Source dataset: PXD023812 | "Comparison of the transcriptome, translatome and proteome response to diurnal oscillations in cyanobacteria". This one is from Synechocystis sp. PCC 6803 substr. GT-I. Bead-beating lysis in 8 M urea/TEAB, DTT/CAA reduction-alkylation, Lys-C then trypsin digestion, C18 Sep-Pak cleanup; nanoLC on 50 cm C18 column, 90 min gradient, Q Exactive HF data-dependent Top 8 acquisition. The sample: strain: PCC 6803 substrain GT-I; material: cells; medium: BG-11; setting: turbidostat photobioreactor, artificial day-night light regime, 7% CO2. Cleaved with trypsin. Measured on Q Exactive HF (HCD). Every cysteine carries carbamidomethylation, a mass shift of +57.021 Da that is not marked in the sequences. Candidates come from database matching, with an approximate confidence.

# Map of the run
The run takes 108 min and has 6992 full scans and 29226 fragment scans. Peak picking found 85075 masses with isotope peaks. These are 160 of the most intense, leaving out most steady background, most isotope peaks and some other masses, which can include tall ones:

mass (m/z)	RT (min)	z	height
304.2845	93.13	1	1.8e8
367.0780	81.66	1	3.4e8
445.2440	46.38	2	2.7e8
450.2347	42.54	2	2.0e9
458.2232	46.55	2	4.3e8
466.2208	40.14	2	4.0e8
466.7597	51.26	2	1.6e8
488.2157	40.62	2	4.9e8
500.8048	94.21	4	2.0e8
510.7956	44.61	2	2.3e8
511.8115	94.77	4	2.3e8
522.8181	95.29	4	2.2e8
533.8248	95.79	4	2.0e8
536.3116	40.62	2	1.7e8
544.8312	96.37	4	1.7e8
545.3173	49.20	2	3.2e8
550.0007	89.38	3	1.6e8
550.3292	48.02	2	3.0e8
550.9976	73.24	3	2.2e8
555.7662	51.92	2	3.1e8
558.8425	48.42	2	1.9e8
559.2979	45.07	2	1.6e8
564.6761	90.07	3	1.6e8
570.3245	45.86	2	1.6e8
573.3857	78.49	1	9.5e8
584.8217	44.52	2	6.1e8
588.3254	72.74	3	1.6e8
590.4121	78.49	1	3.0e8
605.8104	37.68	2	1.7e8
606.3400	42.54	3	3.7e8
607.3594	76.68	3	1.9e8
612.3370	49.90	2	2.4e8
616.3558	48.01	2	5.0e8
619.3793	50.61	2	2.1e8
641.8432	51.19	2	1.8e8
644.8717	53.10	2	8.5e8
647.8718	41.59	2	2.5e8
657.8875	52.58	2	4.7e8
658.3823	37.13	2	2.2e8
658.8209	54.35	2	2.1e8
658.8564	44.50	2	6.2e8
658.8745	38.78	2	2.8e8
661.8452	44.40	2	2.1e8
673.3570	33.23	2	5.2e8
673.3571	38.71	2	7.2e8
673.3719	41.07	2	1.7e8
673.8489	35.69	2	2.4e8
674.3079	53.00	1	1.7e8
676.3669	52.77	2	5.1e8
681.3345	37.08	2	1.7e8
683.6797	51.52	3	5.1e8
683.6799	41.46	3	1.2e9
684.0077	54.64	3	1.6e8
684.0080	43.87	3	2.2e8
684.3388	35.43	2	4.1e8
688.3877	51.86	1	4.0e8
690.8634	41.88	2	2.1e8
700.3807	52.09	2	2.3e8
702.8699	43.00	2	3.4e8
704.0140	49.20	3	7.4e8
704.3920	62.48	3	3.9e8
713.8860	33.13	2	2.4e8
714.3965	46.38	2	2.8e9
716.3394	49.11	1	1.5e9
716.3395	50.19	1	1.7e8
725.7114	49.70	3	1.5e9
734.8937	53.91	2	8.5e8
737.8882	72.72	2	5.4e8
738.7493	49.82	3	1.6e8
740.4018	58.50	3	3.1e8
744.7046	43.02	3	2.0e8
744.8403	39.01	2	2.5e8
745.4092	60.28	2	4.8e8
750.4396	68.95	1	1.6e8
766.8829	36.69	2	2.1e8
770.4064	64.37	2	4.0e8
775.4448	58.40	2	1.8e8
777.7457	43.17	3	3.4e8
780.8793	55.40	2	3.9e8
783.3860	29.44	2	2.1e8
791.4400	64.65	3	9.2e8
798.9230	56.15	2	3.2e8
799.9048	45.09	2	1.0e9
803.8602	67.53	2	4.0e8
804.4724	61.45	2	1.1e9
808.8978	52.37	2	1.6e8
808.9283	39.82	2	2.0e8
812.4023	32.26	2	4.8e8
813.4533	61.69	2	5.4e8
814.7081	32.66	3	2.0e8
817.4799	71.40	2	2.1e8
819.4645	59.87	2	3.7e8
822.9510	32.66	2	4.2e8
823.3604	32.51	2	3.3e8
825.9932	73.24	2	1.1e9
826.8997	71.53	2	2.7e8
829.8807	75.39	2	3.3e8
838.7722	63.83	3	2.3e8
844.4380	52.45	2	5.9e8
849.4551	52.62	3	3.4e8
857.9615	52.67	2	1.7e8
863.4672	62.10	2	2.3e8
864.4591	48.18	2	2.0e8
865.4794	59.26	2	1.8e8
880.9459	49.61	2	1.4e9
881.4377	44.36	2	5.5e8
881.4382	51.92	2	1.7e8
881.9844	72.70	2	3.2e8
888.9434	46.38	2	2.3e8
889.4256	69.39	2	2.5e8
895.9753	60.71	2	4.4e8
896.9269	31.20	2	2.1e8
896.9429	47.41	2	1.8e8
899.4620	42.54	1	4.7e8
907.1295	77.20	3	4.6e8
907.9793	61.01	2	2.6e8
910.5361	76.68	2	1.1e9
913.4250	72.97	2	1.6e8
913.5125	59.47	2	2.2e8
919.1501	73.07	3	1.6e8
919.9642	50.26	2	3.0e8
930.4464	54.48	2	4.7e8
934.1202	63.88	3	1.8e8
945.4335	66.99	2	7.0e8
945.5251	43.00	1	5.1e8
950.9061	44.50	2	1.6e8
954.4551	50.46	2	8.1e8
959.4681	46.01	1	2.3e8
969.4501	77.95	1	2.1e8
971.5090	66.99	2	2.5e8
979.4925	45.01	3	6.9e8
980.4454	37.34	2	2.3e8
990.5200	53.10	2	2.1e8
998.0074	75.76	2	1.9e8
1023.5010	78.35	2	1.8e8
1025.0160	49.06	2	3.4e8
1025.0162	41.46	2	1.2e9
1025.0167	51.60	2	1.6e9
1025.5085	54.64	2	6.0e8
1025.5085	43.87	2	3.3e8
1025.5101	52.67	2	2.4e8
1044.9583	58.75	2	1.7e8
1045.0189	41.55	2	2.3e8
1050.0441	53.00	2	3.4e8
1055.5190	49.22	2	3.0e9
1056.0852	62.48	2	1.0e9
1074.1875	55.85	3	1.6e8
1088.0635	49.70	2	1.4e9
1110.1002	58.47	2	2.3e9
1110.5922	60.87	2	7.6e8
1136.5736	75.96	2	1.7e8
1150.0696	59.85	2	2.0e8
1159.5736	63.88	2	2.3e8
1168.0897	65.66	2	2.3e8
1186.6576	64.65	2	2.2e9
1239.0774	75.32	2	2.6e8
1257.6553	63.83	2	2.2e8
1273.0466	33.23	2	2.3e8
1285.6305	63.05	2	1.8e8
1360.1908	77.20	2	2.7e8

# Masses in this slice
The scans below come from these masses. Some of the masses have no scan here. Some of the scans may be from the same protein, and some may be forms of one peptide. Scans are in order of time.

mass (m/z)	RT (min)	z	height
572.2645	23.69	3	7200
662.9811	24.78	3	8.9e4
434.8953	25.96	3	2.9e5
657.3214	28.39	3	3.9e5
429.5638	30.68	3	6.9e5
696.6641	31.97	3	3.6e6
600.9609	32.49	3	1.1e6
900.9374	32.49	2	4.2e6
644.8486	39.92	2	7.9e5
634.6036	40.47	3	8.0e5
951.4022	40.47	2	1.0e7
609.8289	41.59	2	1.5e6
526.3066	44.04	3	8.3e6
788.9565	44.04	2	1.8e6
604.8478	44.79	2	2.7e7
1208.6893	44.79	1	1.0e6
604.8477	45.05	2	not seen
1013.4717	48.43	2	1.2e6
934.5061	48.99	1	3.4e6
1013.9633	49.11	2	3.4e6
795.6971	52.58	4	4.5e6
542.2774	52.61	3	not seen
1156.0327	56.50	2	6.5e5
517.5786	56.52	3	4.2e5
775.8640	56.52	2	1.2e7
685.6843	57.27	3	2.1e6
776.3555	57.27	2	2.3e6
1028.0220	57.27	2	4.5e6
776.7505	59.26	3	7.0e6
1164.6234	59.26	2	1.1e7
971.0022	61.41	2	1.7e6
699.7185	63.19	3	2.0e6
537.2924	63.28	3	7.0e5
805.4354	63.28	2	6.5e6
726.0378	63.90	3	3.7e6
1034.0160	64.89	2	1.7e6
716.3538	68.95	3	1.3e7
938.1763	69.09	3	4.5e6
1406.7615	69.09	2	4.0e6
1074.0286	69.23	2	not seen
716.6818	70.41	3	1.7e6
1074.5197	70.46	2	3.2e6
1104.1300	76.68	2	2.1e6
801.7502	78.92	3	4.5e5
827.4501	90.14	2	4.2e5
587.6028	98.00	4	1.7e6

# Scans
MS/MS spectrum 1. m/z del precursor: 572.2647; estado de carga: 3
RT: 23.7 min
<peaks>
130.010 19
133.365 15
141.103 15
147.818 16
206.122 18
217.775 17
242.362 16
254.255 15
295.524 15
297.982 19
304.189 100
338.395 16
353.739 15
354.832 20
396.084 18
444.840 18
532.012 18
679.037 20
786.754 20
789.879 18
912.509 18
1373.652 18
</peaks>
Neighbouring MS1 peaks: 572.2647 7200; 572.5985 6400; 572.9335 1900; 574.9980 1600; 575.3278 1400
Shortlist: no peptide assigned

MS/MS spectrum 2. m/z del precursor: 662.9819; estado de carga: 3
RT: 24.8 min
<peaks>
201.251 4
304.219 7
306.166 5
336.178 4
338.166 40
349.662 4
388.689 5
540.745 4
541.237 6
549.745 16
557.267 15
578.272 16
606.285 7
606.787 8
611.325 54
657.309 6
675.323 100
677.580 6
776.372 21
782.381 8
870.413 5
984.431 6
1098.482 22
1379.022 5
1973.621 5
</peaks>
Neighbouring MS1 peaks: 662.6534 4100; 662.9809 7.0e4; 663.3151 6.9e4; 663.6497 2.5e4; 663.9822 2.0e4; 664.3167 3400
Shortlist:
* LGDRDPQSN[Deamidated]NLTPAAM[Oxidation]NR, moderate, 75%
* LGDRDPQSNN[Deamidated]LTPAAM[Oxidation]NR, very weak, 10%
Positional isomers that this scan does not fully resolve.
From: Exopolyphosphatase (ppx, P74663)
Ions assigned for the first candidate:
| m/z | ion |
|---|---|
| 675.323 | y6 |
| 611.325 | y6-CH4SO |
| 338.166 | y6(2+) |
| 1098.482 | b10 |
| 776.372 | y7 |
| 549.745 | b10(2+) |
| 578.272 | y5 |
| 557.267 | b5 |
| 606.787 | b11(2+) 13C |
| 782.381 | b7 |
| 606.285 | b11(2+) |
| 657.309 | p-NH3(3+) |
| 984.431 | b9 |
| 541.237 | b10-NH3(2+) |
| 306.166 | y6-CH4SO(2+) |
| 388.689 | y7(2+) |
| 540.745 | b10-H2O(2+) |

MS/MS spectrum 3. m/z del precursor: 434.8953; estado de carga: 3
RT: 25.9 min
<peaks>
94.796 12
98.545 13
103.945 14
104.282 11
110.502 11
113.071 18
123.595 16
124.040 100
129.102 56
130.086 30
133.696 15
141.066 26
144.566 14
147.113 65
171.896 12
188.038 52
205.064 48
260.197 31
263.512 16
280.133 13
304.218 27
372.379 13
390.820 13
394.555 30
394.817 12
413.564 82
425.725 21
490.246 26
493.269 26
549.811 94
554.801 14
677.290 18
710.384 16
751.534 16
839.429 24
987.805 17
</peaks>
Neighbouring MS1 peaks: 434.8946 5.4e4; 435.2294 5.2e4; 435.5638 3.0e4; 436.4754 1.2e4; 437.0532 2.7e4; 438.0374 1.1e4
Shortlist:
* GM[Oxidation]LERPVDEIK, strong, 90%
From: Exopolyphosphatase (ppx, P74663)
Ions assigned:
| m/z | ion |
|---|---|
| 549.811 | y9(2+) |
| 413.564 | p-CH4SO(3+) |
| 147.113 | y1 |
| 129.102 | y1-H2O |
| 205.064 | b2 |
| 260.197 | y2 |
| 130.086 | y1-NH3 |
| 493.269 | y8(2+) |
| 141.066 | b2-CH4SO |

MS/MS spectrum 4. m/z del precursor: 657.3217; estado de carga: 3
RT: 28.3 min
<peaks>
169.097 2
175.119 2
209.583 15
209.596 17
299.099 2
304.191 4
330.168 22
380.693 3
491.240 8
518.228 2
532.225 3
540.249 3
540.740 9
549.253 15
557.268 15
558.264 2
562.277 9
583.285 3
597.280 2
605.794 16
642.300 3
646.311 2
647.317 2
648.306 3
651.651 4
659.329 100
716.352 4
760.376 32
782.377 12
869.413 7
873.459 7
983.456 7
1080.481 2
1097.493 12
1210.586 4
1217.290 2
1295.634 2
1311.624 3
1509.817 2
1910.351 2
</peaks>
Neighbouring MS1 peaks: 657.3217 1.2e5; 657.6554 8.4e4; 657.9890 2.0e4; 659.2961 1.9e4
Shortlist:
* LGDRDPQSNNLTPAAMNR, very strong, 99%
From: Exopolyphosphatase (ppx, P74663)
Ions assigned:
| m/z | ion |
|---|---|
| 659.329 | y6 |
| 760.376 | y7 |
| 330.168 | y6(2+) |
| 605.794 | b11(2+) |
| 549.253 | b10(2+) |
| 557.268 | b5 |
| 782.377 | b7 |
| 1097.493 | b10 |
| 562.277 | y5 |
| 540.740 | b10-NH3(2+) |
| 491.240 | y4 |
| 983.456 | b9 |
| 869.413 | b8 |
| 873.459 | y8 |
| 1210.586 | b11 |
| 651.651 | p-NH3(3+) |
| 1311.624 | b12 |
| 642.300 | y6-NH3 |
| 380.693 | y7(2+) |
| 175.119 | y1 |
| 597.280 | b11-NH3(2+) |
| 647.317 | b12-H2O(2+) |
| 169.097 | int. PA |
| 1080.481 | b10-NH3 |

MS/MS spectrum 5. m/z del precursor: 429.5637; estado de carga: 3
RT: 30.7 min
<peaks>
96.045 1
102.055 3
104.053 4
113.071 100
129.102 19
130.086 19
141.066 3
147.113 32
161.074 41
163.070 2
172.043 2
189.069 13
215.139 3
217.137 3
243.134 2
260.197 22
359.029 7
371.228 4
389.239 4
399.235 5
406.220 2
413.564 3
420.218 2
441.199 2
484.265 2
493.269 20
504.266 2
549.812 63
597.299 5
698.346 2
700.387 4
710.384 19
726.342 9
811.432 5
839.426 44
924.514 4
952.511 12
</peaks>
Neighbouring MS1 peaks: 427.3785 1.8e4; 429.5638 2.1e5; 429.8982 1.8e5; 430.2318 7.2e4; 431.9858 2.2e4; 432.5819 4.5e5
Against scan 3, this peptide measures about 15.99 Da lighter. Shared peaks include scan 3's y1, y2, y8(2+) and y9(2+). Shifted by that mass: scan 3's b2 to 189.069.
Shortlist:
* GMLERPVDEIK, very strong, 99%
From: Exopolyphosphatase (ppx, P74663)
Ions assigned:
| m/z | ion |
|---|---|
| 549.812 | y9(2+) |
| 161.074 | a2 |
| 147.113 | y1 |
| 260.197 | y2 |
| 493.269 | y8(2+) |
| 130.086 | y1-NH3 |
| 129.102 | y1-H2O |
| 189.069 | b2 |
| 399.235 | int. LER |
| 700.387 | y6 |
| 389.239 | y3 |
| 104.053 | immonium M |
| 371.228 | y3-H2O |
| 102.055 | immonium E |
| 215.139 | int. LE-CO |
| 484.265 | y8-H2O(2+) |
| 243.134 | int. LE |
| 504.266 | y4 |
| 441.199 | int. PVDE |

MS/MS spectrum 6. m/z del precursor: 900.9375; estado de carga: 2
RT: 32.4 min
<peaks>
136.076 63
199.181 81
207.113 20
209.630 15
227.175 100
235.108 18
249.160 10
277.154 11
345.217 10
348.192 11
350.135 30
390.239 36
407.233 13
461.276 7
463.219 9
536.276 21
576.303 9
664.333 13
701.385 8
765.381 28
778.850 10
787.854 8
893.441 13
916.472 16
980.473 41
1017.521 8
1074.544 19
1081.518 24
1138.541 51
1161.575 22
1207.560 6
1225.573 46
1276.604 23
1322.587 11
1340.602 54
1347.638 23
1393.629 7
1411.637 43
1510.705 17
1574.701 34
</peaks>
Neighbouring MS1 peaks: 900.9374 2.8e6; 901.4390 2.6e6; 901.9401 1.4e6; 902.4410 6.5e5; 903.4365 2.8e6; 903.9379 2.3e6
Shortlist:
* ILYADSGTSQTQEM[Oxidation]LK, very strong, 99%
From: Slr0244 protein (slr0244, P72700)
Ions assigned:
| m/z | ion |
|---|---|
| 227.175 | b2 |
| 199.181 | a2 |
| 136.076 | immonium Y |
| 1340.602 | y12 |
| 1138.541 | y10 |
| 1225.573 | y11 |
| 1411.637 | y13 |
| 980.473 | y8 |
| 390.239 | b3 |
| 1574.701 | y14 |
| 350.135 | int. YAD |
| 765.381 | y6 |
| 1081.518 | y9 |
| 1276.604 | y12-CH4SO |
| 1347.638 | y13-CH4SO |
| 1161.575 | y11-CH4SO |
| 536.276 | y4 |
| 207.113 | int. YA-CO |
| 1074.544 | y10-CH4SO |
| 235.108 | int. YA |
| 1510.705 | y14-CH4SO |
| 916.472 | y8-CH4SO |
| 664.333 | y5 |
| 893.441 | y7 |
| 407.233 | y3 |
| 348.192 | int. LYA |
| 1322.587 | y12-H2O |
| 277.154 | int. LY |
| 249.160 | int. LY-CO |
| 778.850 | y14-H2O(2+) |
| 576.303 | b5 |
| 463.219 | int. LYAD |
| 1017.521 | y9-CH4SO |
| 701.385 | y6-CH4SO |
| 787.854 | y14(2+) |
| 461.276 | b4 |
| 1393.629 | y13-H2O |
| 1207.560 | y11-H2O |

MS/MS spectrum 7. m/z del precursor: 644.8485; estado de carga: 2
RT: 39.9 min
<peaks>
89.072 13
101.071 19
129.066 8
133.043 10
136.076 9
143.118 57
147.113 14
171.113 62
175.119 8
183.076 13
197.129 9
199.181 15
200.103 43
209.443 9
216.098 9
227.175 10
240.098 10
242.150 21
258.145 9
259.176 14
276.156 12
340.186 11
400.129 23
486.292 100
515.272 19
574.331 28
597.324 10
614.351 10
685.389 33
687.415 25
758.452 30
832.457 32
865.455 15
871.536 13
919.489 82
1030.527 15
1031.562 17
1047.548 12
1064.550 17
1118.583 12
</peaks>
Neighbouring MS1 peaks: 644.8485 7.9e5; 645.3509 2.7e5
Shortlist:
* GLAQSFAQPLEK, very strong, 99%
From: histidine kinase (sll1296, P73172)
Ions assigned:
| m/z | ion |
|---|---|
| 486.292 | y4 |
| 919.489 | y8 |
| 171.113 | b2 |
| 143.118 | a2 |
| 200.103 | int. AQ |
| 685.389 | y6 |
| 832.457 | y7 |
| 242.150 | b3 |
| 515.272 | y9-H2O(2+) |
| 101.071 | immonium Q |
| 1030.527 | y9-NH3 |
| 147.113 | y1 |
| 276.156 | y2 |
| 1118.583 | y10 |
| 1047.548 | y9 |
| 340.186 | int. PLE |
| 597.324 | y5-NH3 |
| 614.351 | y5 |
| 258.145 | y2-H2O |
| 216.098 | int. QS |

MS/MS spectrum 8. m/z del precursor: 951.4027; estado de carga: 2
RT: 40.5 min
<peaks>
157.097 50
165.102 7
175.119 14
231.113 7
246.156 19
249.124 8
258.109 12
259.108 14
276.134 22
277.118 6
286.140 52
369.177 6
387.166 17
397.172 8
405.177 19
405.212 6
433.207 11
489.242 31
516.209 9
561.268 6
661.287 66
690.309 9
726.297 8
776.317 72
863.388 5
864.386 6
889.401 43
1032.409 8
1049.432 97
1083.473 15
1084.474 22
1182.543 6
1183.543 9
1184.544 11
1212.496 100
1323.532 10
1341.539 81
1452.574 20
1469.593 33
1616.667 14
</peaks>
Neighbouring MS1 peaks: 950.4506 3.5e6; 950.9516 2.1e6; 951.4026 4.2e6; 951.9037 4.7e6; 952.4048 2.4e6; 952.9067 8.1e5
Shortlist:
* GVEFQEYCIDGDNEAR, very strong, 99%
From: Probable glutaredoxin ssr2061 (ssr2061, P73492)
Ions assigned:
| m/z | ion |
|---|---|
| 1212.496 | y10 |
| 1049.432 | y9 |
| 1341.539 | y11 |
| 776.317 | y7 |
| 661.287 | y6 |
| 286.140 | b3 |
| 157.097 | b2 |
| 889.401 | y8 |
| 1469.593 | y12 |
| 489.242 | y4 |
| 276.134 | int. FQ |
| 1452.574 | y12-NH3 |
| 405.177 | int. EFQ |
| 246.156 | y2 |
| 387.166 | int. EFQ-H2O |
| 1616.667 | y13 |
| 259.108 | int. EF-H2O |
| 175.119 | y1 |
| 258.109 | int. QE |
| 433.207 | b4 |
| 1323.532 | y11-H2O |
| 690.309 | b6 |
| 516.209 | y9-H2O(2+) |
| 1032.409 | y9-NH3 |
| 726.297 | y12-H2O(2+) |
| 249.124 | int. EF-CO |
| 405.212 | a4 |
| 561.268 | b5 |
| 277.118 | int. EF |

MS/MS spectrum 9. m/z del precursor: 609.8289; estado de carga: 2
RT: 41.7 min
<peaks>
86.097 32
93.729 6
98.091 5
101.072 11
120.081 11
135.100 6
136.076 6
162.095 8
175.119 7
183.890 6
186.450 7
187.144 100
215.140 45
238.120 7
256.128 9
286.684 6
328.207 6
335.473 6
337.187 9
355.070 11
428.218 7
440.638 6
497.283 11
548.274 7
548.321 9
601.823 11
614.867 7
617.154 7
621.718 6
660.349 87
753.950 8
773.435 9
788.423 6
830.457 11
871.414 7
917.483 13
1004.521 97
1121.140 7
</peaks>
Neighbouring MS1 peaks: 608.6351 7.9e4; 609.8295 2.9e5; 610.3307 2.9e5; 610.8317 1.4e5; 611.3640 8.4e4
Shortlist:
* TLSSGLPMGSLR, very strong, 99%
From: Sll1675 protein (sll1675, P72786)
Ions assigned:
| m/z | ion |
|---|---|
| 187.144 | a2 |
| 1004.521 | y10 |
| 660.349 | y6 |
| 215.140 | b2 |
| 86.097 | immonium L/I |
| 917.483 | y9 |
| 830.457 | y8 |
| 773.435 | y7 |
| 428.218 | b5-H2O |
| 175.119 | y1 |

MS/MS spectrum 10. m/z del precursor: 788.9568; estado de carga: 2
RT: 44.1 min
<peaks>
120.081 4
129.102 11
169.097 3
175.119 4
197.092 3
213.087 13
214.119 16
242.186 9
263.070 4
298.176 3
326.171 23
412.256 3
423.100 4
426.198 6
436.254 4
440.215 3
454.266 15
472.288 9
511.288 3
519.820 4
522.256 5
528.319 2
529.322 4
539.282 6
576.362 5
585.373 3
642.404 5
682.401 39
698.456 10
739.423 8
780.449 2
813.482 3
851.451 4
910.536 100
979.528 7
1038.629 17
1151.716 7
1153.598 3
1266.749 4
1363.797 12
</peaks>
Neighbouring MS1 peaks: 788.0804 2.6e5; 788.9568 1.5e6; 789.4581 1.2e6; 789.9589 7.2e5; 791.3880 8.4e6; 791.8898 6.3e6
Shortlist:
* VNPDLKPDLLPLSR, very strong, 99%
From: Slr0244 protein (slr0244, P72700)
Ions assigned:
| m/z | ion |
|---|---|
| 910.536 | y8 |
| 682.401 | y12(2+) |
| 326.171 | int. PDL |
| 1038.629 | y9 |
| 214.119 | b2 |
| 454.266 | int. PDLK |
| 213.087 | int. PD |
| 1363.797 | y12 |
| 698.456 | y6 |
| 472.288 | y4 |
| 242.186 | int. LK |
| 739.423 | y13(2+) |
| 1151.716 | y10 |
| 426.198 | b4 |
| 539.282 | b5 |
| 576.362 | y10(2+) |
| 522.256 | b5-NH3 |
| 519.820 | y9(2+) |
| 1266.749 | y11 |
| 175.119 | y1 |
| 813.482 | y7 |
| 440.215 | int. NPDL |
| 298.176 | int. PLS |
| 197.092 | b2-NH3 |
| 511.288 | a5 |
| 585.373 | y5 |
| 780.449 | p-NH3(2+) |

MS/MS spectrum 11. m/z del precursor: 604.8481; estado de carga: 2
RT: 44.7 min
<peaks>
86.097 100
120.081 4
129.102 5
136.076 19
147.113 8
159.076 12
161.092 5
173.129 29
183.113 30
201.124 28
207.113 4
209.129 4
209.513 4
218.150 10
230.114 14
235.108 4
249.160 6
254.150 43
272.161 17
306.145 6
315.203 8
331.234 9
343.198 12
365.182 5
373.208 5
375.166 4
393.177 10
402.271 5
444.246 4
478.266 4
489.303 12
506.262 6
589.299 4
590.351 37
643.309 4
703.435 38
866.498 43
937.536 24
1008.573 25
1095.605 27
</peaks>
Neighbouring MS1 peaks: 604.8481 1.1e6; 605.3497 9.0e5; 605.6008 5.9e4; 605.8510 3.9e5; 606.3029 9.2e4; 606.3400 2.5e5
Shortlist:
* ISAAYITSALAK, very strong, 99%
From: Probable branched-chain-amino-acid aminotransferase (ilvE, P54691)
Ions assigned:
| m/z | ion |
|---|---|
| 86.097 | immonium L/I |
| 254.150 | b3-H2O |
| 866.498 | y8 |
| 703.435 | y7 |
| 590.351 | y6 |
| 183.113 | b2-H2O |
| 173.129 | a2 |
| 201.124 | b2 |
| 1095.605 | y11 |
| 1008.573 | y10 |
| 937.536 | y9 |
| 136.076 | immonium Y |
| 272.161 | b3 |
| 230.114 | int. SAA |
| 489.303 | y5 |
| 159.076 | int. SA |
| 343.198 | b4 |
| 393.177 | int. SAAY |
| 218.150 | y2 |
| 331.234 | y3 |
| 315.203 | a4 |
| 147.113 | y1 |
| 506.262 | b5 |
| 306.145 | int. AAY |
| 129.102 | y1-H2O |
| 402.271 | y4 |
| 373.208 | int. ITSA |
| 207.113 | int. AY-CO |
| 478.266 | a5 |
| 235.108 | int. AY |

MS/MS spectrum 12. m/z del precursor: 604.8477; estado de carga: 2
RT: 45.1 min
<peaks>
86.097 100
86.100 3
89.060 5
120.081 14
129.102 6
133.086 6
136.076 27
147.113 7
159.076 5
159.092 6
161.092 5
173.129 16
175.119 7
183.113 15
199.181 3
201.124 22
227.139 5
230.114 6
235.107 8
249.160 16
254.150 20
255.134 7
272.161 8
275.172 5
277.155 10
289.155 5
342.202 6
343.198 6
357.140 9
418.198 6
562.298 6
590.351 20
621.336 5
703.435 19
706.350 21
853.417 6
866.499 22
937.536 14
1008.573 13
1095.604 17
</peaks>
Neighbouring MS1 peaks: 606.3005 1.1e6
Same precursor as scan 11 and at about the same time. Shared peaks include that scan's b4, y1, y6, y7, y8, y9, y10 and y11.
Shortlist:
* ISAAYITSALAK, very strong, 99%
From: Probable branched-chain-amino-acid aminotransferase (ilvE, P54691)
Ions assigned:
| m/z | ion |
|---|---|
| 86.097 | immonium L/I |
| 136.076 | immonium Y |
| 866.499 | y8 |
| 201.124 | b2 |
| 254.150 | b3-H2O |
| 590.351 | y6 |
| 703.435 | y7 |
| 1095.604 | y11 |
| 249.160 | int. YI-CO |
| 173.129 | a2 |
| 183.113 | b2-H2O |
| 937.536 | y9 |
| 1008.573 | y10 |
| 277.155 | int. YI |
| 272.161 | b3 |
| 235.107 | int. AY |
| 147.113 | y1 |
| 129.102 | y1-H2O |
| 343.198 | b4 |
| 230.114 | int. SAA |
| 159.076 | int. SA |

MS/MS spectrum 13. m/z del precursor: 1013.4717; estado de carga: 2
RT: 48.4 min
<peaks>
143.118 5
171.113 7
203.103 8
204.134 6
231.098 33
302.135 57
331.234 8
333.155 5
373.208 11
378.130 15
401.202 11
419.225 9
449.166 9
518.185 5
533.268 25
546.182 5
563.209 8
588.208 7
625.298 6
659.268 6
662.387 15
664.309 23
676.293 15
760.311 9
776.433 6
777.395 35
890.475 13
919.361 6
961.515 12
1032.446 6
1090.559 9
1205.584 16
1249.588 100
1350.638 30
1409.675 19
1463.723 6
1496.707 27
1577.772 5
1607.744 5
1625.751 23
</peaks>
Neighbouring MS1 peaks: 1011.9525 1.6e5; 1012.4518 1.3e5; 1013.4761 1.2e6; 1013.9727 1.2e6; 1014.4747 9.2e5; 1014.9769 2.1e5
Shortlist:
* TEAVESGFDEAILMNSQGK, very strong, 99%
From: Probable branched-chain-amino-acid aminotransferase (ilvE, P54691)
Ions assigned:
| m/z | ion |
|---|---|
| 302.135 | b3 |
| 777.395 | y7 |
| 231.098 | b2 |
| 1496.707 | y14 |
| 533.268 | y5 |
| 1625.751 | y15 |
| 664.309 | y6 |
| 1409.675 | y13 |
| 1205.584 | y11 |
| 890.475 | y8 |
| 961.515 | y9 |
| 373.208 | a4 |
| 401.202 | b4 |
| 419.225 | y4 |
| 1090.559 | y10 |
| 449.166 | int. GFDE |
| 203.103 | a2 |
| 171.113 | int. AV |
| 204.134 | y2 |
| 143.118 | int. AV-CO |

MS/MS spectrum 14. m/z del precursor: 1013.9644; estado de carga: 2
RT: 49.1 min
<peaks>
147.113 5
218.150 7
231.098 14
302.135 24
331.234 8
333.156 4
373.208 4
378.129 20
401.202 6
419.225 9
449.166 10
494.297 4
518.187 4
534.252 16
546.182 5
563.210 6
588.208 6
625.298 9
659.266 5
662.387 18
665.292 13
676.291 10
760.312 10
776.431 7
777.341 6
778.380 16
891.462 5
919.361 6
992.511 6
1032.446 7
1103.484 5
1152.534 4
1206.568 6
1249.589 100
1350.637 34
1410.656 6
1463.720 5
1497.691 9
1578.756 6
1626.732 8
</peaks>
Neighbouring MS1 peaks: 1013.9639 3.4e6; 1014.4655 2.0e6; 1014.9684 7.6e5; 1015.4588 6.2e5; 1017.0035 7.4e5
Against scan 13, this peptide measures about 0.99 Da heavier. The peaks in common include that scan's b2, b3, b4 and y4. Moved by the same mass: that scan's y5 to 534.252, y6 to 665.292, y7 to 778.380, y8 to 891.462, y11 to 1206.568.
Shortlist:
* TEAVESGFDEAILMN[Deamidated]SQGK, very strong, 98%
From: Probable branched-chain-amino-acid aminotransferase (ilvE, P54691)
Ions assigned:
| m/z | ion |
|---|---|
| 302.135 | b3 |
| 534.252 | y5 |
| 778.380 | y7 |
| 231.098 | b2 |
| 665.292 | y6 |
| 449.166 | int. GFDE |
| 1497.691 | y14 |
| 419.225 | y4 |
| 1626.732 | y15 |
| 1206.568 | y11 |
| 1410.656 | y13 |
| 401.202 | b4 |
| 891.462 | y8 |
| 147.113 | y1 |
| 373.208 | a4 |

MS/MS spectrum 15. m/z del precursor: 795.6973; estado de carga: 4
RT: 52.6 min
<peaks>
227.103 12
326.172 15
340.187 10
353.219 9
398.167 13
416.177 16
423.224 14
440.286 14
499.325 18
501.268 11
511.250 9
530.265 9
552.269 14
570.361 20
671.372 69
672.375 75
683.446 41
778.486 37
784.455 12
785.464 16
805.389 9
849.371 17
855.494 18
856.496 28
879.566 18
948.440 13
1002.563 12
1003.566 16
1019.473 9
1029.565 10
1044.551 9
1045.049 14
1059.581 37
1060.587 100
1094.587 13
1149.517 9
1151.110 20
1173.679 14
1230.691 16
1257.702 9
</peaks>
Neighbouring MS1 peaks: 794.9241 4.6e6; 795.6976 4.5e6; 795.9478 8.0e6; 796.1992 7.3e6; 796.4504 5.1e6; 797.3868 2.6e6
Shortlist:
* VNPDLKPDLLPLSRQEIEENPVLAPAIAK, weak, 60%
From: Slr0244 protein (slr0244, P72700), if the peptide is right
Ions assigned:
| m/z | ion |
|---|---|
| 1060.587 | p(3+) |
| 683.446 | y7 |
| 1151.110 | b20(2+) |
| 570.361 | y6 |
| 879.566 | y9 |
| 499.325 | y5 |
| 440.286 | y9(2+) |
| 1029.565 | b18(2+) |
Probably mixed in: ADATGIGFAIPIDQAK (2+, m/z 794.42): b5 416.177, y6 671.372, y7 784.455, y8 855.494, y9 1002.563, y10 1059.581

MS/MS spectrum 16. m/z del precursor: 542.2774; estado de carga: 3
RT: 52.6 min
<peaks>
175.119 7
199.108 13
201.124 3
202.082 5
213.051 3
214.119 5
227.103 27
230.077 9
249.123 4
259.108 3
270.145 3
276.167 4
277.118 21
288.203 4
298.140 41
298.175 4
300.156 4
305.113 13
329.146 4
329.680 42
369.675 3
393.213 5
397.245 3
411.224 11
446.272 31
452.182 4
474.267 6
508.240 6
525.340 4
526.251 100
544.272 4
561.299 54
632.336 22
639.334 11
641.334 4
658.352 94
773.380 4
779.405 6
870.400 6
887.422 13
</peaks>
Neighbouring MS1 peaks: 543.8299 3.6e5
Shortlist: no reliable match

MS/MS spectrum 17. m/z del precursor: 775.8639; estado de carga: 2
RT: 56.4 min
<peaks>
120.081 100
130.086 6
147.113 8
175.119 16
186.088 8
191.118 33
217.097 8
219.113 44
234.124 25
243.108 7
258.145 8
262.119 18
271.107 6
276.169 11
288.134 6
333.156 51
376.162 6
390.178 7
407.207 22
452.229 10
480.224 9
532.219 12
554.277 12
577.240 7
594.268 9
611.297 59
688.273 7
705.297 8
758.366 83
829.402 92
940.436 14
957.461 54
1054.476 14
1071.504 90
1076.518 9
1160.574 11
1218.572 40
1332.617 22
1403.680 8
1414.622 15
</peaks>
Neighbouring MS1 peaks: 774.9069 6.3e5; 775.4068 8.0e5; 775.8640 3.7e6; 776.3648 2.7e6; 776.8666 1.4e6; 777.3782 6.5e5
Shortlist:
* FANFNQAFGFMTR, very strong, 99%
From: Putative pterin-4-alpha-carbinolamine dehydratase (ssl2296, P73790)
Ions assigned:
| m/z | ion |
|---|---|
| 120.081 | immonium F |
| 829.402 | y7 |
| 1071.504 | y9 |
| 758.366 | y6 |
| 611.297 | y5 |
| 957.461 | y8 |
| 333.156 | b3 |
| 219.113 | b2 |
| 1218.572 | y10 |
| 191.118 | a2 |
| 234.124 | int. NF-CO |
| 407.207 | y3 |
| 1332.617 | y11 |
| 262.119 | int. NF |
| 175.119 | y1 |
| 1054.476 | y9-NH3 |
| 940.436 | b8 |
| 554.277 | y4 |
| 276.169 | y2 |
| 452.229 | a4 |
| 480.224 | b4 |
| 594.268 | b5 |
| 186.088 | int. AN |
| 705.297 | b6-NH3 |
| 577.240 | b5-NH3 |
| 243.108 | int. NQ |
| 390.178 | y3-NH3 |
| 376.162 | int. NFN |

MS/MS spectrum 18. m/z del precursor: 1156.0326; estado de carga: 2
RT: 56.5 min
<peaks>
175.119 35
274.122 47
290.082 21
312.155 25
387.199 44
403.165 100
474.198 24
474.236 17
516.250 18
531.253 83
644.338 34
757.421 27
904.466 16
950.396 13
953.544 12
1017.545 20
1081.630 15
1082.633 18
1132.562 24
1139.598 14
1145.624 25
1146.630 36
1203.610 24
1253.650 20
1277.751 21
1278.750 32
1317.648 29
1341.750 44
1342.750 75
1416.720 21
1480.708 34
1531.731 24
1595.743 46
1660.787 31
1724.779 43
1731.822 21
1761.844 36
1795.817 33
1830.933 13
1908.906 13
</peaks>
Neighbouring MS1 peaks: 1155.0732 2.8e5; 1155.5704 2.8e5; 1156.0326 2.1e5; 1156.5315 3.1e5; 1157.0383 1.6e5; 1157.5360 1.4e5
Shortlist:
* LCELAEDYNADLM[Oxidation]LLGSPDR, very strong, 99%
From: Slr0244 protein (slr0244, P72700)
Ions assigned:
| m/z | ion |
|---|---|
| 403.165 | b3 |
| 531.253 | y5 |
| 274.122 | b2 |
| 1595.743 | y14 |
| 387.199 | y3 |
| 1724.779 | y15 |
| 175.119 | y1 |
| 1480.708 | y13 |
| 644.338 | y6 |
| 1795.817 | y16 |
| 1660.787 | y15-CH4SO |
| 1317.648 | y12 |
| 757.421 | y7 |
| 1203.610 | y11 |
| 1132.562 | y10 |
| 1531.731 | y14-CH4SO |
| 1416.720 | y13-CH4SO |
| 290.082 | int. CE |
| 1731.822 | y16-CH4SO |
| 1253.650 | y12-CH4SO |
| 1017.545 | y9 |
| 516.250 | b4 |
| 474.236 | y4 |
| 904.466 | y8 |
| 1908.906 | y17 |
| 953.544 | y9-CH4SO |

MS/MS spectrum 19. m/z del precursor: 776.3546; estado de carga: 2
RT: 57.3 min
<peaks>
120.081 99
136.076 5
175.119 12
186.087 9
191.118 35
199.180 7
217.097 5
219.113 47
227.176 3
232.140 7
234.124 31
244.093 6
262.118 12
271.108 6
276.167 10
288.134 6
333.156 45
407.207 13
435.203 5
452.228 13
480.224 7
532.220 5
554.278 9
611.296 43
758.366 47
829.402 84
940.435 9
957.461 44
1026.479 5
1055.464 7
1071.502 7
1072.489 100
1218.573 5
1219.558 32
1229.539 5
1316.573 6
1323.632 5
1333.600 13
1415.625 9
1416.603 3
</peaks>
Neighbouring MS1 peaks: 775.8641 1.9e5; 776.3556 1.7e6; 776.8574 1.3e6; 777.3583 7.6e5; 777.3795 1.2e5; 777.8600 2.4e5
Compared with scan 17, this peptide measures about 0.98 Da heavier. The peaks in common include scan 17's y1, y2, y3, y4, y5, y6, y7 and y8. Shifted by that mass: scan 17's y9 to 1072.489, y10 to 1219.558, y11 to 1333.600.
Shortlist:
* FANFN[Deamidated]QAFGFMTR, very strong, 99%
From: Putative pterin-4-alpha-carbinolamine dehydratase (ssl2296, P73790)
Ions assigned:
| m/z | ion |
|---|---|
| 1072.489 | y9 |
| 120.081 | immonium F |
| 829.402 | y7 |
| 219.113 | b2 |
| 758.366 | y6 |
| 333.156 | b3 |
| 957.461 | y8 |
| 611.296 | y5 |
| 191.118 | a2 |
| 1219.558 | y10 |
| 234.124 | int. NF-CO |
| 452.228 | a4 |
| 1333.600 | y11 |
| 407.207 | y3 |
| 175.119 | y1 |
| 262.118 | int. NF |
| 276.167 | y2 |
| 554.278 | y4 |
| 186.087 | int. AN |
| 940.435 | y8-NH3 |
| 1055.464 | y9-NH3 |
| 480.224 | b4 |
| 1316.573 | y11-NH3 |
| 244.093 | int. N[Deamidated]Q |

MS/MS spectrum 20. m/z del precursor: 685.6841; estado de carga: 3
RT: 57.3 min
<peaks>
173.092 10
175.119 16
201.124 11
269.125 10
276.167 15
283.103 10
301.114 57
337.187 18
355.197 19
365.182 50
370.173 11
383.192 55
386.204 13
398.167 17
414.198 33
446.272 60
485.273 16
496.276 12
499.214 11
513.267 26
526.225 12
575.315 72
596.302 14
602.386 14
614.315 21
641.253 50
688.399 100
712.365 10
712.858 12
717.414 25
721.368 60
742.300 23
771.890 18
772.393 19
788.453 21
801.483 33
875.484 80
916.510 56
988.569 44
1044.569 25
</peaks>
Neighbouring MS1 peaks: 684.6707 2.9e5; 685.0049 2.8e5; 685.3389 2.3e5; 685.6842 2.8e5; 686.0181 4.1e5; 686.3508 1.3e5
Shortlist:
* N[Deamidated]GQIVTPGNEQDILEGITR, strong, 95%
From: Probable branched-chain-amino-acid aminotransferase (ilvE, P54691)
Ions assigned:
| m/z | ion |
|---|---|
| 688.399 | y6 |
| 575.315 | y5 |
| 446.272 | y4 |
| 721.368 | y13(2+) |
| 301.114 | b3 |
| 916.510 | y8 |
| 641.253 | int. PGNEQD |
| 414.198 | b4 |
| 801.483 | y7 |
| 513.267 | b5 |
| 1044.569 | y9 |
| 614.315 | b6 |
| 355.197 | int. VTPG |
| 772.393 | y14(2+) 13C |
| 771.890 | y14(2+) |
| 398.167 | int. PGNE |
| 485.273 | a5 |
| 175.119 | y1 |
| 276.167 | y2 |
| 596.302 | b6-H2O |
| 386.204 | a4 |
| 712.858 | y13-NH3(2+) |
| 526.225 | int. PGNEQ |
| 370.173 | int. TPGN |
| 201.124 | int. VT |
| 269.125 | int. PGN |
| 283.103 | b3-H2O |
| 712.365 | y13-H2O(2+) |

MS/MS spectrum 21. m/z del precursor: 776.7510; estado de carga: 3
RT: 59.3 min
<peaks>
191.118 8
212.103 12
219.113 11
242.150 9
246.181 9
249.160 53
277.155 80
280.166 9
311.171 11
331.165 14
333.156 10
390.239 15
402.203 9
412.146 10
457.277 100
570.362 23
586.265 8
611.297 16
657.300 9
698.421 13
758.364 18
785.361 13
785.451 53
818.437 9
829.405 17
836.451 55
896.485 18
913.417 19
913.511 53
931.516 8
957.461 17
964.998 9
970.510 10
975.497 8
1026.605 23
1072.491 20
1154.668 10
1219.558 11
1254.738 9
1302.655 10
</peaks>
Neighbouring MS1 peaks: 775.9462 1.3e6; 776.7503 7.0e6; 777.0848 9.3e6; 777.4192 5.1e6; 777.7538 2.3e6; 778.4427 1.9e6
Shortlist:
* YLLPSICGAAQQLQSQLPNVK, very strong, 99%
From: Lipid-A-disaccharide synthase (lpxB, Q57310)
Ions assigned:
| m/z | ion |
|---|---|
| 457.277 | y4 |
| 277.155 | b2 |
| 785.451 | y7 |
| 913.511 | y8 |
| 249.160 | a2 |
| 570.362 | y5 |
| 896.485 | y8-NH3 |
| 390.239 | b3 |
| 698.421 | y6 |
| 212.103 | int. PN |
| 311.171 | int. PNV |
| 1302.655 | b12 |
| 246.181 | y2 |
| 242.150 | int. QL |
| 586.265 | int. PSICGA |
| 975.497 | b9 |

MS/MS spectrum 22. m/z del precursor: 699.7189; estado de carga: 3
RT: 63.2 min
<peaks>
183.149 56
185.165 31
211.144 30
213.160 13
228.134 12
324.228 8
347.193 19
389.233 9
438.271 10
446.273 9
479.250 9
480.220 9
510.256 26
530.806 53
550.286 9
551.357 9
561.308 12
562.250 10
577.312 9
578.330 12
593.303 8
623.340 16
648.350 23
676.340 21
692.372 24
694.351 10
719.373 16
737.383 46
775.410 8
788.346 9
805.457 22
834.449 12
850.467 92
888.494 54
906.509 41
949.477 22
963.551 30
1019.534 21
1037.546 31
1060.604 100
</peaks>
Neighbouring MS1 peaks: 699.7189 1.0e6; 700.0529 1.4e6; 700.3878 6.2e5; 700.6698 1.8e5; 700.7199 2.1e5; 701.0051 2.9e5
Shortlist:
* LVDLHNLTMPILNLYAEK, very strong, 99%
From: Poly(3-hydroxyalkanoate) polymerase subunit PhaC (phaC, P73390)
Ions assigned:
| m/z | ion |
|---|---|
| 1060.604 | y9 |
| 850.467 | y7 |
| 183.149 | int. PI-CO |
| 888.494 | b8-H2O |
| 530.806 | y9(2+) |
| 737.383 | y6 |
| 906.509 | b8 |
| 185.165 | a2 |
| 1037.546 | b9 |
| 211.144 | int. PI |
| 963.551 | y8 |
| 510.256 | y4 |
| 692.372 | b6 |
| 805.457 | b7 |
| 1019.534 | b9-H2O |
| 347.193 | y3 |
| 623.340 | y5 |
| 719.373 | y6-H2O |
| 213.160 | b2 |
| 578.330 | b5 |
| 228.134 | int. NL |
| 438.271 | int. PILN |
| 551.357 | int. PILNL |
| 480.220 | int. DLHN |
| 324.228 | int. PIL |

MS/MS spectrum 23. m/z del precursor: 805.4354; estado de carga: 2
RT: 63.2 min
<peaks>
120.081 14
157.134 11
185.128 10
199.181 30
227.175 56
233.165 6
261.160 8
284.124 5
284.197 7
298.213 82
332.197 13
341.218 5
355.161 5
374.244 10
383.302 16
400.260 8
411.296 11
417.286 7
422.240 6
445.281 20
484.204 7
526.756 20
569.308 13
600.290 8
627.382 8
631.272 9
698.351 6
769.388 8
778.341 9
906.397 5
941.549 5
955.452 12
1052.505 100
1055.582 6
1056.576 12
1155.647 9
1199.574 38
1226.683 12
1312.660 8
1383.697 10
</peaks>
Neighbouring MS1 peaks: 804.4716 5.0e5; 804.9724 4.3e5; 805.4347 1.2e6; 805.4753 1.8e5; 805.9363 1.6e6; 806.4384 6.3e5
Shortlist:
* LLAIFPGEAEFFQK, very strong, 99%
From: Lipid-A-disaccharide synthase (lpxB, Q57310)
Ions assigned:
| m/z | ion |
|---|---|
| 1052.505 | y9 |
| 298.213 | b3 |
| 227.175 | b2 |
| 1199.574 | y10 |
| 199.181 | a2 |
| 445.281 | int. LAIF |
| 526.756 | y9(2+) |
| 383.302 | a4 |
| 120.081 | immonium F |
| 332.197 | int. AIF |
| 569.308 | y4 |
| 955.452 | y8 |
| 411.296 | b4 |
| 157.134 | int. LA-CO |
| 185.128 | int. LA |
| 1383.697 | y12 |
| 631.272 | int. PGEAEF |
| 769.388 | y6 |
| 600.290 | y10(2+) |
| 261.160 | int. IF |
| 1312.660 | y11 |
| 484.204 | int. PGEAE |
| 422.240 | y3 |
| 698.351 | y5 |
| 233.165 | int. IF-CO |
| 355.161 | int. PGEA |
| 284.124 | int. PGE |

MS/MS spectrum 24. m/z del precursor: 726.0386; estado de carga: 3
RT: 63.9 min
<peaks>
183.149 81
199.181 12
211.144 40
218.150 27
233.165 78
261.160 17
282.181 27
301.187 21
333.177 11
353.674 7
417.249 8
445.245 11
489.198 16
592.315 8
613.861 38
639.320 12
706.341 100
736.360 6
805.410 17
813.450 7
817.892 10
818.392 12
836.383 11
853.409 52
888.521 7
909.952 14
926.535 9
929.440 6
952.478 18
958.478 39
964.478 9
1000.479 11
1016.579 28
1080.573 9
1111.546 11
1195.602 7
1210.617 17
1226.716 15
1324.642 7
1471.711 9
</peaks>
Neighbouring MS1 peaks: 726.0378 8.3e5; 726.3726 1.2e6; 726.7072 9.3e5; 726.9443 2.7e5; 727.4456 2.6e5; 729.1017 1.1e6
Shortlist:
* FLPIAYFEDKFVPFEDAK, very strong, 99%
From: Probable branched-chain-amino-acid aminotransferase (ilvE, P54691)
Ions assigned:
| m/z | ion |
|---|---|
| 706.341 | y6 |
| 183.149 | int. LP-CO |
| 233.165 | a2 |
| 853.409 | y14(2+) |
| 211.144 | int. LP |
| 958.478 | y16(2+) |
| 282.181 | int. PIA |
| 218.150 | y2 |
| 952.478 | y8 |
| 805.410 | y7 |
| 261.160 | b2 |
| 489.198 | int. PFED |
| 909.952 | y15(2+) |
| 818.392 | y13(2+) 13C |
| 639.320 | y16(3+) |
| 445.245 | int. PIAY |
| 333.177 | y3 |
| 817.892 | y13(2+) |
| 1471.711 | y12 |
| 1080.573 | y9 |
| 592.315 | int. PIAYF |
| 353.674 | y6(2+) |
| 1324.642 | y11 |
| 1195.602 | y10 |
| 736.360 | y12(2+) |
Probably mixed in: IIPIGAFVEVLPGK (2+, m/z 726.95): y3 301.187, y8 888.521, y10 1016.579, y12 1226.716

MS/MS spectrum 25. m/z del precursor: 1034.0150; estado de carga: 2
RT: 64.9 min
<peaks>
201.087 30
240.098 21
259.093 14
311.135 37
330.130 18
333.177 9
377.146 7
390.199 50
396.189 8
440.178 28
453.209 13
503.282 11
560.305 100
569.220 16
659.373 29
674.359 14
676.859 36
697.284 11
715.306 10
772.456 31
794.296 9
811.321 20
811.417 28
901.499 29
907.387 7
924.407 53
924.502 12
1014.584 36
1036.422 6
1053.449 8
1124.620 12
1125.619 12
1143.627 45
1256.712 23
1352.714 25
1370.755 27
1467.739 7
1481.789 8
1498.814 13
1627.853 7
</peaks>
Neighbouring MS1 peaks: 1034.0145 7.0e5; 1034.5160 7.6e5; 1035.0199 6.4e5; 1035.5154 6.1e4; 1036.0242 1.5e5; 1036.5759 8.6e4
Shortlist:
* [Gln->pyro-Glu]-QQAEEQNLELELVGLGGEK, very strong, 99%
From: Lipid-A-disaccharide synthase (lpxB, Q57310)
Ions assigned:
| m/z | ion |
|---|---|
| 560.305 | y6 |
| 924.407 | b8 |
| 390.199 | y4 |
| 1143.627 | y11 |
| 311.135 | b3 |
| 1014.584 | y10 |
| 772.456 | y8 |
| 201.087 | int. AE |
| 659.373 | y7 |
| 901.499 | y9 |
| 440.178 | b4 |
| 1370.755 | y13 |
| 1256.712 | y12 |
| 240.098 | b2 |
| 811.321 | b7 |
| 330.130 | int. AEE |
| 569.220 | b5 |
| 259.093 | int. EE |
| 1498.814 | y14 |
| 1125.619 | y11-H2O |
| 503.282 | y5 |
| 697.284 | b6 |
| 794.296 | b7-NH3 |
| 333.177 | y3 |
| 1481.789 | y14-NH3 |
| 1053.449 | b9 |
| 1627.853 | y15 |
| 907.387 | b8-NH3 |
| 1036.422 | b9-NH3 |

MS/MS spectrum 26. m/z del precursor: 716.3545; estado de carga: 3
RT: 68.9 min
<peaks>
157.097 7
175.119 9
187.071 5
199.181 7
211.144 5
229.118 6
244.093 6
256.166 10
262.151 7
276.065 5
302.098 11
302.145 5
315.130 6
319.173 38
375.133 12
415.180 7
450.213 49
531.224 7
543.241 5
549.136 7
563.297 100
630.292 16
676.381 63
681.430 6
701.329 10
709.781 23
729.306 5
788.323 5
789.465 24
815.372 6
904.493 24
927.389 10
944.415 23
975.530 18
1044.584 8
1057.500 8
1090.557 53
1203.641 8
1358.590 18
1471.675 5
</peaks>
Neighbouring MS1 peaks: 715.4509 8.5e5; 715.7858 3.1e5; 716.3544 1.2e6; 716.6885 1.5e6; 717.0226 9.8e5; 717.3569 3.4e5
Shortlist:
* GVVCDVANEIDADLIIMGSR, very strong, 99%
From: Slr0244 protein (slr0244, P72700)
Ions assigned:
| m/z | ion |
|---|---|
| 563.297 | y5 |
| 676.381 | y6 |
| 1090.557 | y10 |
| 450.213 | y4 |
| 319.173 | y3 |
| 789.465 | y7 |
| 904.493 | y8 |
| 944.415 | b9 |
| 975.530 | y9 |
| 1358.590 | b13 |
| 630.292 | b6 |
| 375.133 | int. VCD |
| 302.098 | int. DAD |
| 701.329 | b7 |
| 256.166 | b3 |
| 927.389 | b9-NH3 |
| 175.119 | y1 |
| 1203.641 | y11 |
| 1057.500 | b10 |
| 415.180 | int. IDAD |
| 531.224 | b5 |
| 157.097 | b2 |
| 262.151 | y2 |
| 815.372 | b8 |
| 229.118 | int. ID |
| 244.093 | int. NE |
| 315.130 | int. ANE |
| 1471.675 | b14 |
| 187.071 | int. DA |
| 302.145 | y3-NH3 |
| 276.065 | int. CD |

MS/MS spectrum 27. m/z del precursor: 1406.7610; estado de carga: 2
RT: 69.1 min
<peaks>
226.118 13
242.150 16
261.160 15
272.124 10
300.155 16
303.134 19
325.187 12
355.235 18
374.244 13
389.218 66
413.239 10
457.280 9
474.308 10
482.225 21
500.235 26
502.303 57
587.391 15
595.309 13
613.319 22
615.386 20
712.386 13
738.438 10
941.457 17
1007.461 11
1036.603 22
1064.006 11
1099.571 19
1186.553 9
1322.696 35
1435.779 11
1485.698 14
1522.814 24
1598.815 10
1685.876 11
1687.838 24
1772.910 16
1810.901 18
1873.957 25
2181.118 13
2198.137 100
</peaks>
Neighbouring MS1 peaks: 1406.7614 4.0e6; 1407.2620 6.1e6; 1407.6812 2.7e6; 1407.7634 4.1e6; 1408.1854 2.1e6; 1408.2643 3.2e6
Shortlist:
* FLQLLPQVTSYSIGNDGQLTLTYLK, very strong, 99%
From: Slr0841 protein (slr0841, Q55426)
Ions assigned:
| m/z | ion |
|---|---|
| 2198.137 | y20 |
| 389.218 | b3 |
| 502.303 | b4 |
| 1322.696 | y12 |
| 1873.957 | y17 |
| 1522.814 | y14 |
| 1036.603 | y9 |
| 615.386 | b5 |
| 1099.571 | y20(2+) |
| 355.235 | int. LQL |
| 1772.910 | y16 |
| 242.150 | int. LQ |
| 587.391 | a5 |
| 261.160 | b2 |
| 2181.118 | y20-NH3 |
| 226.118 | int. PQ |
| 325.187 | int. PQV |
| 1685.876 | y15 |
| 1435.779 | y13 |
| 474.308 | a4 |
| 738.438 | y6 |

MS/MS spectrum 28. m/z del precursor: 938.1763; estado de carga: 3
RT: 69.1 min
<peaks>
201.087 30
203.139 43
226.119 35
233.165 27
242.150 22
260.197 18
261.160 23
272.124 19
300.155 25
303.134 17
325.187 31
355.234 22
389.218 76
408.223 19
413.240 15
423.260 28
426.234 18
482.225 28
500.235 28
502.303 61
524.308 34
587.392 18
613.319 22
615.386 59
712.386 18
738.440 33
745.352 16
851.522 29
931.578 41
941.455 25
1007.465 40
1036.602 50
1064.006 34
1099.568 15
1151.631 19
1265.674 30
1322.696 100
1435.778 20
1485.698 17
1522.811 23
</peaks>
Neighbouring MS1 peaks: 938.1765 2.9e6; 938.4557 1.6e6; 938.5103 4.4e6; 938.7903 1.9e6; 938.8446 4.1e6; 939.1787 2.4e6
Same neutral mass as scan 27, at another charge and at about the same time. Recurring here: that scan's b4, b5, y6, y9, y12, y13, y14 and y20(2+).
Shortlist:
* FLQLLPQVTSYSIGNDGQLTLTYLK, very strong, 99%
From: Slr0841 protein (slr0841, Q55426)
Ions assigned:
| m/z | ion |
|---|---|
| 1322.696 | y12 |
| 389.218 | b3 |
| 502.303 | b4 |
| 615.386 | b5 |
| 1036.602 | y9 |
| 226.119 | int. PQ |
| 524.308 | y4 |
| 738.440 | y6 |
| 325.187 | int. PQV |
| 1265.674 | y11 |
| 851.522 | y7 |
| 423.260 | y3 |
| 233.165 | a2 |
| 261.160 | b2 |
| 1522.811 | y14 |
| 242.150 | int. LQ |
| 355.234 | int. LQL |
| 1435.778 | y13 |
| 1151.631 | y10 |
| 587.392 | a5 |
| 426.234 | int. PQVT |
| 260.197 | y2 |
| 1099.568 | y20(2+) |

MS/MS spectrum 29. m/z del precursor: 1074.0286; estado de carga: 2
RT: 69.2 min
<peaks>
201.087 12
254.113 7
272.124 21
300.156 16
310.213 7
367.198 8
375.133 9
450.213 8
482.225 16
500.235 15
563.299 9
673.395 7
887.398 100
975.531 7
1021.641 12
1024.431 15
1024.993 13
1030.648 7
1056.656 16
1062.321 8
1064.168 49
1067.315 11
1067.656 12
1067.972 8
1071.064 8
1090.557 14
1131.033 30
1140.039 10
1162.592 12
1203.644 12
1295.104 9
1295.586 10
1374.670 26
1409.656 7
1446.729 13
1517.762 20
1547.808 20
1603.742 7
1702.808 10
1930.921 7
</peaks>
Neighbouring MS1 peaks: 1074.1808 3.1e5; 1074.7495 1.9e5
Same neutral mass as scan 26, at another charge and at about the same time. The peaks in common include scan 26's y4, y5, y9, y10 and y11.
Shortlist:
* GVVCDVANEIDADLIIMGSR, strong, 90%
From: Slr0244 protein (slr0244, P72700)
Ions assigned:
| m/z | ion |
|---|---|
| 1517.762 | y14 |
| 1090.557 | y10 |
| 1446.729 | y13 |
| 1203.644 | y11 |
| 563.299 | y5 |
| 450.213 | y4 |
| 975.531 | y9 |

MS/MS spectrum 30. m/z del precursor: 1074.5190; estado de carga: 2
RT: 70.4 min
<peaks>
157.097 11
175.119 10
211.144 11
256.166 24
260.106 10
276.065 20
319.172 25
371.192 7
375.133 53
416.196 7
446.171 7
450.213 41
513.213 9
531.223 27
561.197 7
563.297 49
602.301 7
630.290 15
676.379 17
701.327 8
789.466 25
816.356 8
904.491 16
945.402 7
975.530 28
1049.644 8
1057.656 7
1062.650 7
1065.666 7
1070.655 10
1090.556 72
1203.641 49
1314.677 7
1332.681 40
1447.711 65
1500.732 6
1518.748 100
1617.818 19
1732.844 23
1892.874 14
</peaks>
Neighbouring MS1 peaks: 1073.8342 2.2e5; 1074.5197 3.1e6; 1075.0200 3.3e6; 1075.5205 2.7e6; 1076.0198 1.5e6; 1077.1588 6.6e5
Compared with scan 29, this peptide measures about 0.98 Da heavier. Recurring here: that scan's y4, y5, y9, y10 and y11. Shifted by that mass: that scan's y13 to 1447.711, y14 to 1518.748.
Shortlist:
* GVVCDVAN[Deamidated]EIDADLIIMGSR, very strong, 99%
From: Slr0244 protein (slr0244, P72700)
Ions assigned:
| m/z | ion |
|---|---|
| 1518.748 | y14 |
| 1090.556 | y10 |
| 1447.711 | y13 |
| 375.133 | int. VCD |
| 1203.641 | y11 |
| 563.297 | y5 |
| 450.213 | y4 |
| 1332.681 | y12 |
| 975.530 | y9 |
| 531.223 | b5 |
| 789.466 | y7 |
| 319.172 | y3 |
| 256.166 | b3 |
| 1732.844 | y16 |
| 276.065 | int. CD |
| 1617.818 | y15 |
| 676.379 | y6 |
| 904.491 | y8 |
| 630.290 | b6 |
| 1892.874 | y17 |
| 157.097 | b2 |
| 175.119 | y1 |
| 260.106 | int. VC |
| 513.213 | b5-H2O |
| 701.327 | b7 |
| 816.356 | b8 |
| 1314.677 | y12-H2O |
| 416.196 | b4 |
| 945.402 | b9 |
| 446.171 | int. CDVA |
| 602.301 | a6 |
| 1500.732 | y14-H2O |

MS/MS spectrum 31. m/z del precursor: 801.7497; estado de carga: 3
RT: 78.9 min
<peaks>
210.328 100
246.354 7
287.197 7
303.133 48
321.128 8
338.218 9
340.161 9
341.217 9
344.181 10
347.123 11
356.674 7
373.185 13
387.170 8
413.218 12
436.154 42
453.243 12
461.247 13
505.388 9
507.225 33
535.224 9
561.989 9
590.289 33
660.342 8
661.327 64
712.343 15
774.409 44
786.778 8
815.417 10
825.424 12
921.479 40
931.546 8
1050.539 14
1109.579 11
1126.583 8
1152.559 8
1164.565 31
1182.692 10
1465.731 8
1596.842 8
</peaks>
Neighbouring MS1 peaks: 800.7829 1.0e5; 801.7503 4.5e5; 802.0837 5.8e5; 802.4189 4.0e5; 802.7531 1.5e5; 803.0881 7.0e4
Shortlist:
* PFQPNQLLSTIDQFLAESAQR, very strong, 99%
From: histidine kinase (sll1296, P73172)
Ions assigned:
| m/z | ion |
|---|---|
| 661.327 | y6 |
| 774.409 | y7 |
| 921.479 | y8 |
| 590.289 | y5 |
| 1164.565 | y10 |
| 712.343 | b6 |
| 461.247 | y4 |
| 373.185 | b3 |
| 453.243 | int. PNQL |
| 825.424 | b7 |
| 340.161 | int. QPN |
| 1465.731 | y13 |
| 1126.583 | b10 |

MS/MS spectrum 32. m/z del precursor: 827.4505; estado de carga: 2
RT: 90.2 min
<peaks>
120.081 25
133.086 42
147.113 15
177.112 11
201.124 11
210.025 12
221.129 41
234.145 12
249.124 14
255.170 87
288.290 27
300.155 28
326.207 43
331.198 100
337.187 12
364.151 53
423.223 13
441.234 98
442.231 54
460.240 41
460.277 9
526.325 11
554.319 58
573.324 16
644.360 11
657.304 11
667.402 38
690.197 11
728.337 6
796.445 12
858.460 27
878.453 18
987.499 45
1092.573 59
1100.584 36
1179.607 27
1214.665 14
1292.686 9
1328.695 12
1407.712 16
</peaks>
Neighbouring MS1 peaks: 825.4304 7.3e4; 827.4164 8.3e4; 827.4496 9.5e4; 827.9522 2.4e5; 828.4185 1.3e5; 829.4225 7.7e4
Shortlist:
* [Formyl]-ILADLLEDVAIEPSK, strong, 90%
From: Slr0244 protein (slr0244, P72700)
Ions assigned:
| m/z | ion |
|---|---|
| 331.198 | y3 |
| 441.234 | b4 |
| 255.170 | b2 |
| 554.319 | b5 |
| 442.231 | y4-H2O |
| 987.499 | y9 |
| 326.207 | b3 |
| 460.240 | y4 |
| 667.402 | b6 |
| 1100.584 | y10 |
| 300.155 | int. LAD |
| 858.460 | y8 |
| 573.324 | y5 |
| 147.113 | y1 |
| 423.223 | b4-H2O |
| 234.145 | y2 |
| 796.445 | b7 |
| 1328.695 | y12 |
| 526.325 | a5 |
| 644.360 | y6 |

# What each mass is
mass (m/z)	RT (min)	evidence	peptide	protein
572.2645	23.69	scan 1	not assigned	-
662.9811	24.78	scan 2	LGDRDPQSN[Deamidated]NLTPAAM[Oxidation]NR (site uncertain)	ppx
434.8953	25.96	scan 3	GM[Oxidation]LERPVDEIK	ppx
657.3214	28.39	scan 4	LGDRDPQSNNLTPAAMNR	ppx
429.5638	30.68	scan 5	GMLERPVDEIK	ppx
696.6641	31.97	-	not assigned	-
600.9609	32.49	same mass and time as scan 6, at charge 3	ILYADSGTSQTQEM[Oxidation]LK	Slr0244 protein (P72700)
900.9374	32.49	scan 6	ILYADSGTSQTQEM[Oxidation]LK	Slr0244 protein (P72700)
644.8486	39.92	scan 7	GLAQSFAQPLEK	histidine kinase (P73172)
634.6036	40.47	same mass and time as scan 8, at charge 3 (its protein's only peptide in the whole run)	GVEFQEYCIDGDNEAR	ssr2061 (rests on one peptide)
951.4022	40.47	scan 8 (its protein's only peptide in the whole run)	GVEFQEYCIDGDNEAR	ssr2061 (rests on one peptide)
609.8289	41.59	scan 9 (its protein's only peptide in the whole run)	TLSSGLPMGSLR	Sll1675 protein (P72786) (rests on one peptide)
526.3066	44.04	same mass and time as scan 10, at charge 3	VNPDLKPDLLPLSR	Slr0244 protein (P72700)
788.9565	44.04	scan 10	VNPDLKPDLLPLSR	Slr0244 protein (P72700)
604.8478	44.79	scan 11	ISAAYITSALAK	ilvE
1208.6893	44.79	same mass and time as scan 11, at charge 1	ISAAYITSALAK	ilvE
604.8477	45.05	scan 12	ISAAYITSALAK	ilvE
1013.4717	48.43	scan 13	TEAVESGFDEAILMNSQGK	ilvE
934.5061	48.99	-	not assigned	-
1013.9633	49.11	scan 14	TEAVESGFDEAILMN[Deamidated]SQGK	ilvE
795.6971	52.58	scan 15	VNPDLKPDLLPLSRQEIEENPVLAPAIAK (uncertain)	Slr0244 protein (P72700), if the peptide is right
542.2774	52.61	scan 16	not assigned	-
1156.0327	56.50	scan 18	LCELAEDYNADLM[Oxidation]LLGSPDR	Slr0244 protein (P72700)
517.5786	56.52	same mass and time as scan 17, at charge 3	FANFNQAFGFMTR	ssl2296
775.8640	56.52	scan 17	FANFNQAFGFMTR	ssl2296
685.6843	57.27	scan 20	N[Deamidated]GQIVTPGNEQDILEGITR	ilvE
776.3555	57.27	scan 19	FANFN[Deamidated]QAFGFMTR	ssl2296
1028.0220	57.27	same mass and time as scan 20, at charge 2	N[Deamidated]GQIVTPGNEQDILEGITR	ilvE
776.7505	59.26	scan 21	YLLPSICGAAQQLQSQLPNVK	lpxB
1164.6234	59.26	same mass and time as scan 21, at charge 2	YLLPSICGAAQQLQSQLPNVK	lpxB
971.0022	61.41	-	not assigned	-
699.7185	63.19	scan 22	LVDLHNLTMPILNLYAEK	phaC
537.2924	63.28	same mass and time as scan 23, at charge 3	LLAIFPGEAEFFQK	lpxB
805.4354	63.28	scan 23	LLAIFPGEAEFFQK	lpxB
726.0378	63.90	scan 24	FLPIAYFEDKFVPFEDAK	ilvE
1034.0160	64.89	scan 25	[Gln->pyro-Glu]-QQAEEQNLELELVGLGGEK	lpxB
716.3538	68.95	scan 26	GVVCDVANEIDADLIIMGSR	Slr0244 protein (P72700)
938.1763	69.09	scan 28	FLQLLPQVTSYSIGNDGQLTLTYLK	Slr0841 protein (Q55426)
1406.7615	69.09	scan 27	FLQLLPQVTSYSIGNDGQLTLTYLK	Slr0841 protein (Q55426)
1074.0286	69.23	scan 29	GVVCDVANEIDADLIIMGSR	Slr0244 protein (P72700)
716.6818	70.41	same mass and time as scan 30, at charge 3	GVVCDVAN[Deamidated]EIDADLIIMGSR	Slr0244 protein (P72700)
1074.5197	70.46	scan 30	GVVCDVAN[Deamidated]EIDADLIIMGSR	Slr0244 protein (P72700)
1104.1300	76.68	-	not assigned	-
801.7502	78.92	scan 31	PFQPNQLLSTIDQFLAESAQR	histidine kinase (P73172)
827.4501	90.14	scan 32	[Formyl]-ILADLLEDVAIEPSK	Slr0244 protein (P72700)
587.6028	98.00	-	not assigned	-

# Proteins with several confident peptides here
- Scans 2, 3, 4 and 5: 2 peptides of Exopolyphosphatase (ppx, P74663). These scans cover residues 50-67 and 200-210 of its 540 residues.
- Scans 6, 10, 18, 26, 29, 30 and 32: 5 peptides of Slr0244 protein (slr0244, P72700). These scans cover residues 5-20, 58-72, 84-103, 177-190 and 226-245 of its 284 residues. Scan 15 may belong here too.
- Scans 7 and 31: 2 peptides of histidine kinase (sll1296, P73172). These scans cover residues 466-477 and 904-924 of its 924 residues.
- Scans 11, 12, 13, 14, 20 and 24: 4 peptides of Probable branched-chain-amino-acid aminotransferase (ilvE, P54691). These scans cover residues 4-21, 157-187 and 201-219 of its 305 residues.
- Scans 21, 23 and 25: 3 peptides of Lipid-A-disaccharide synthase (lpxB, Q57310). These scans cover residues 25-43, 145-158 and 210-230 of its 394 residues.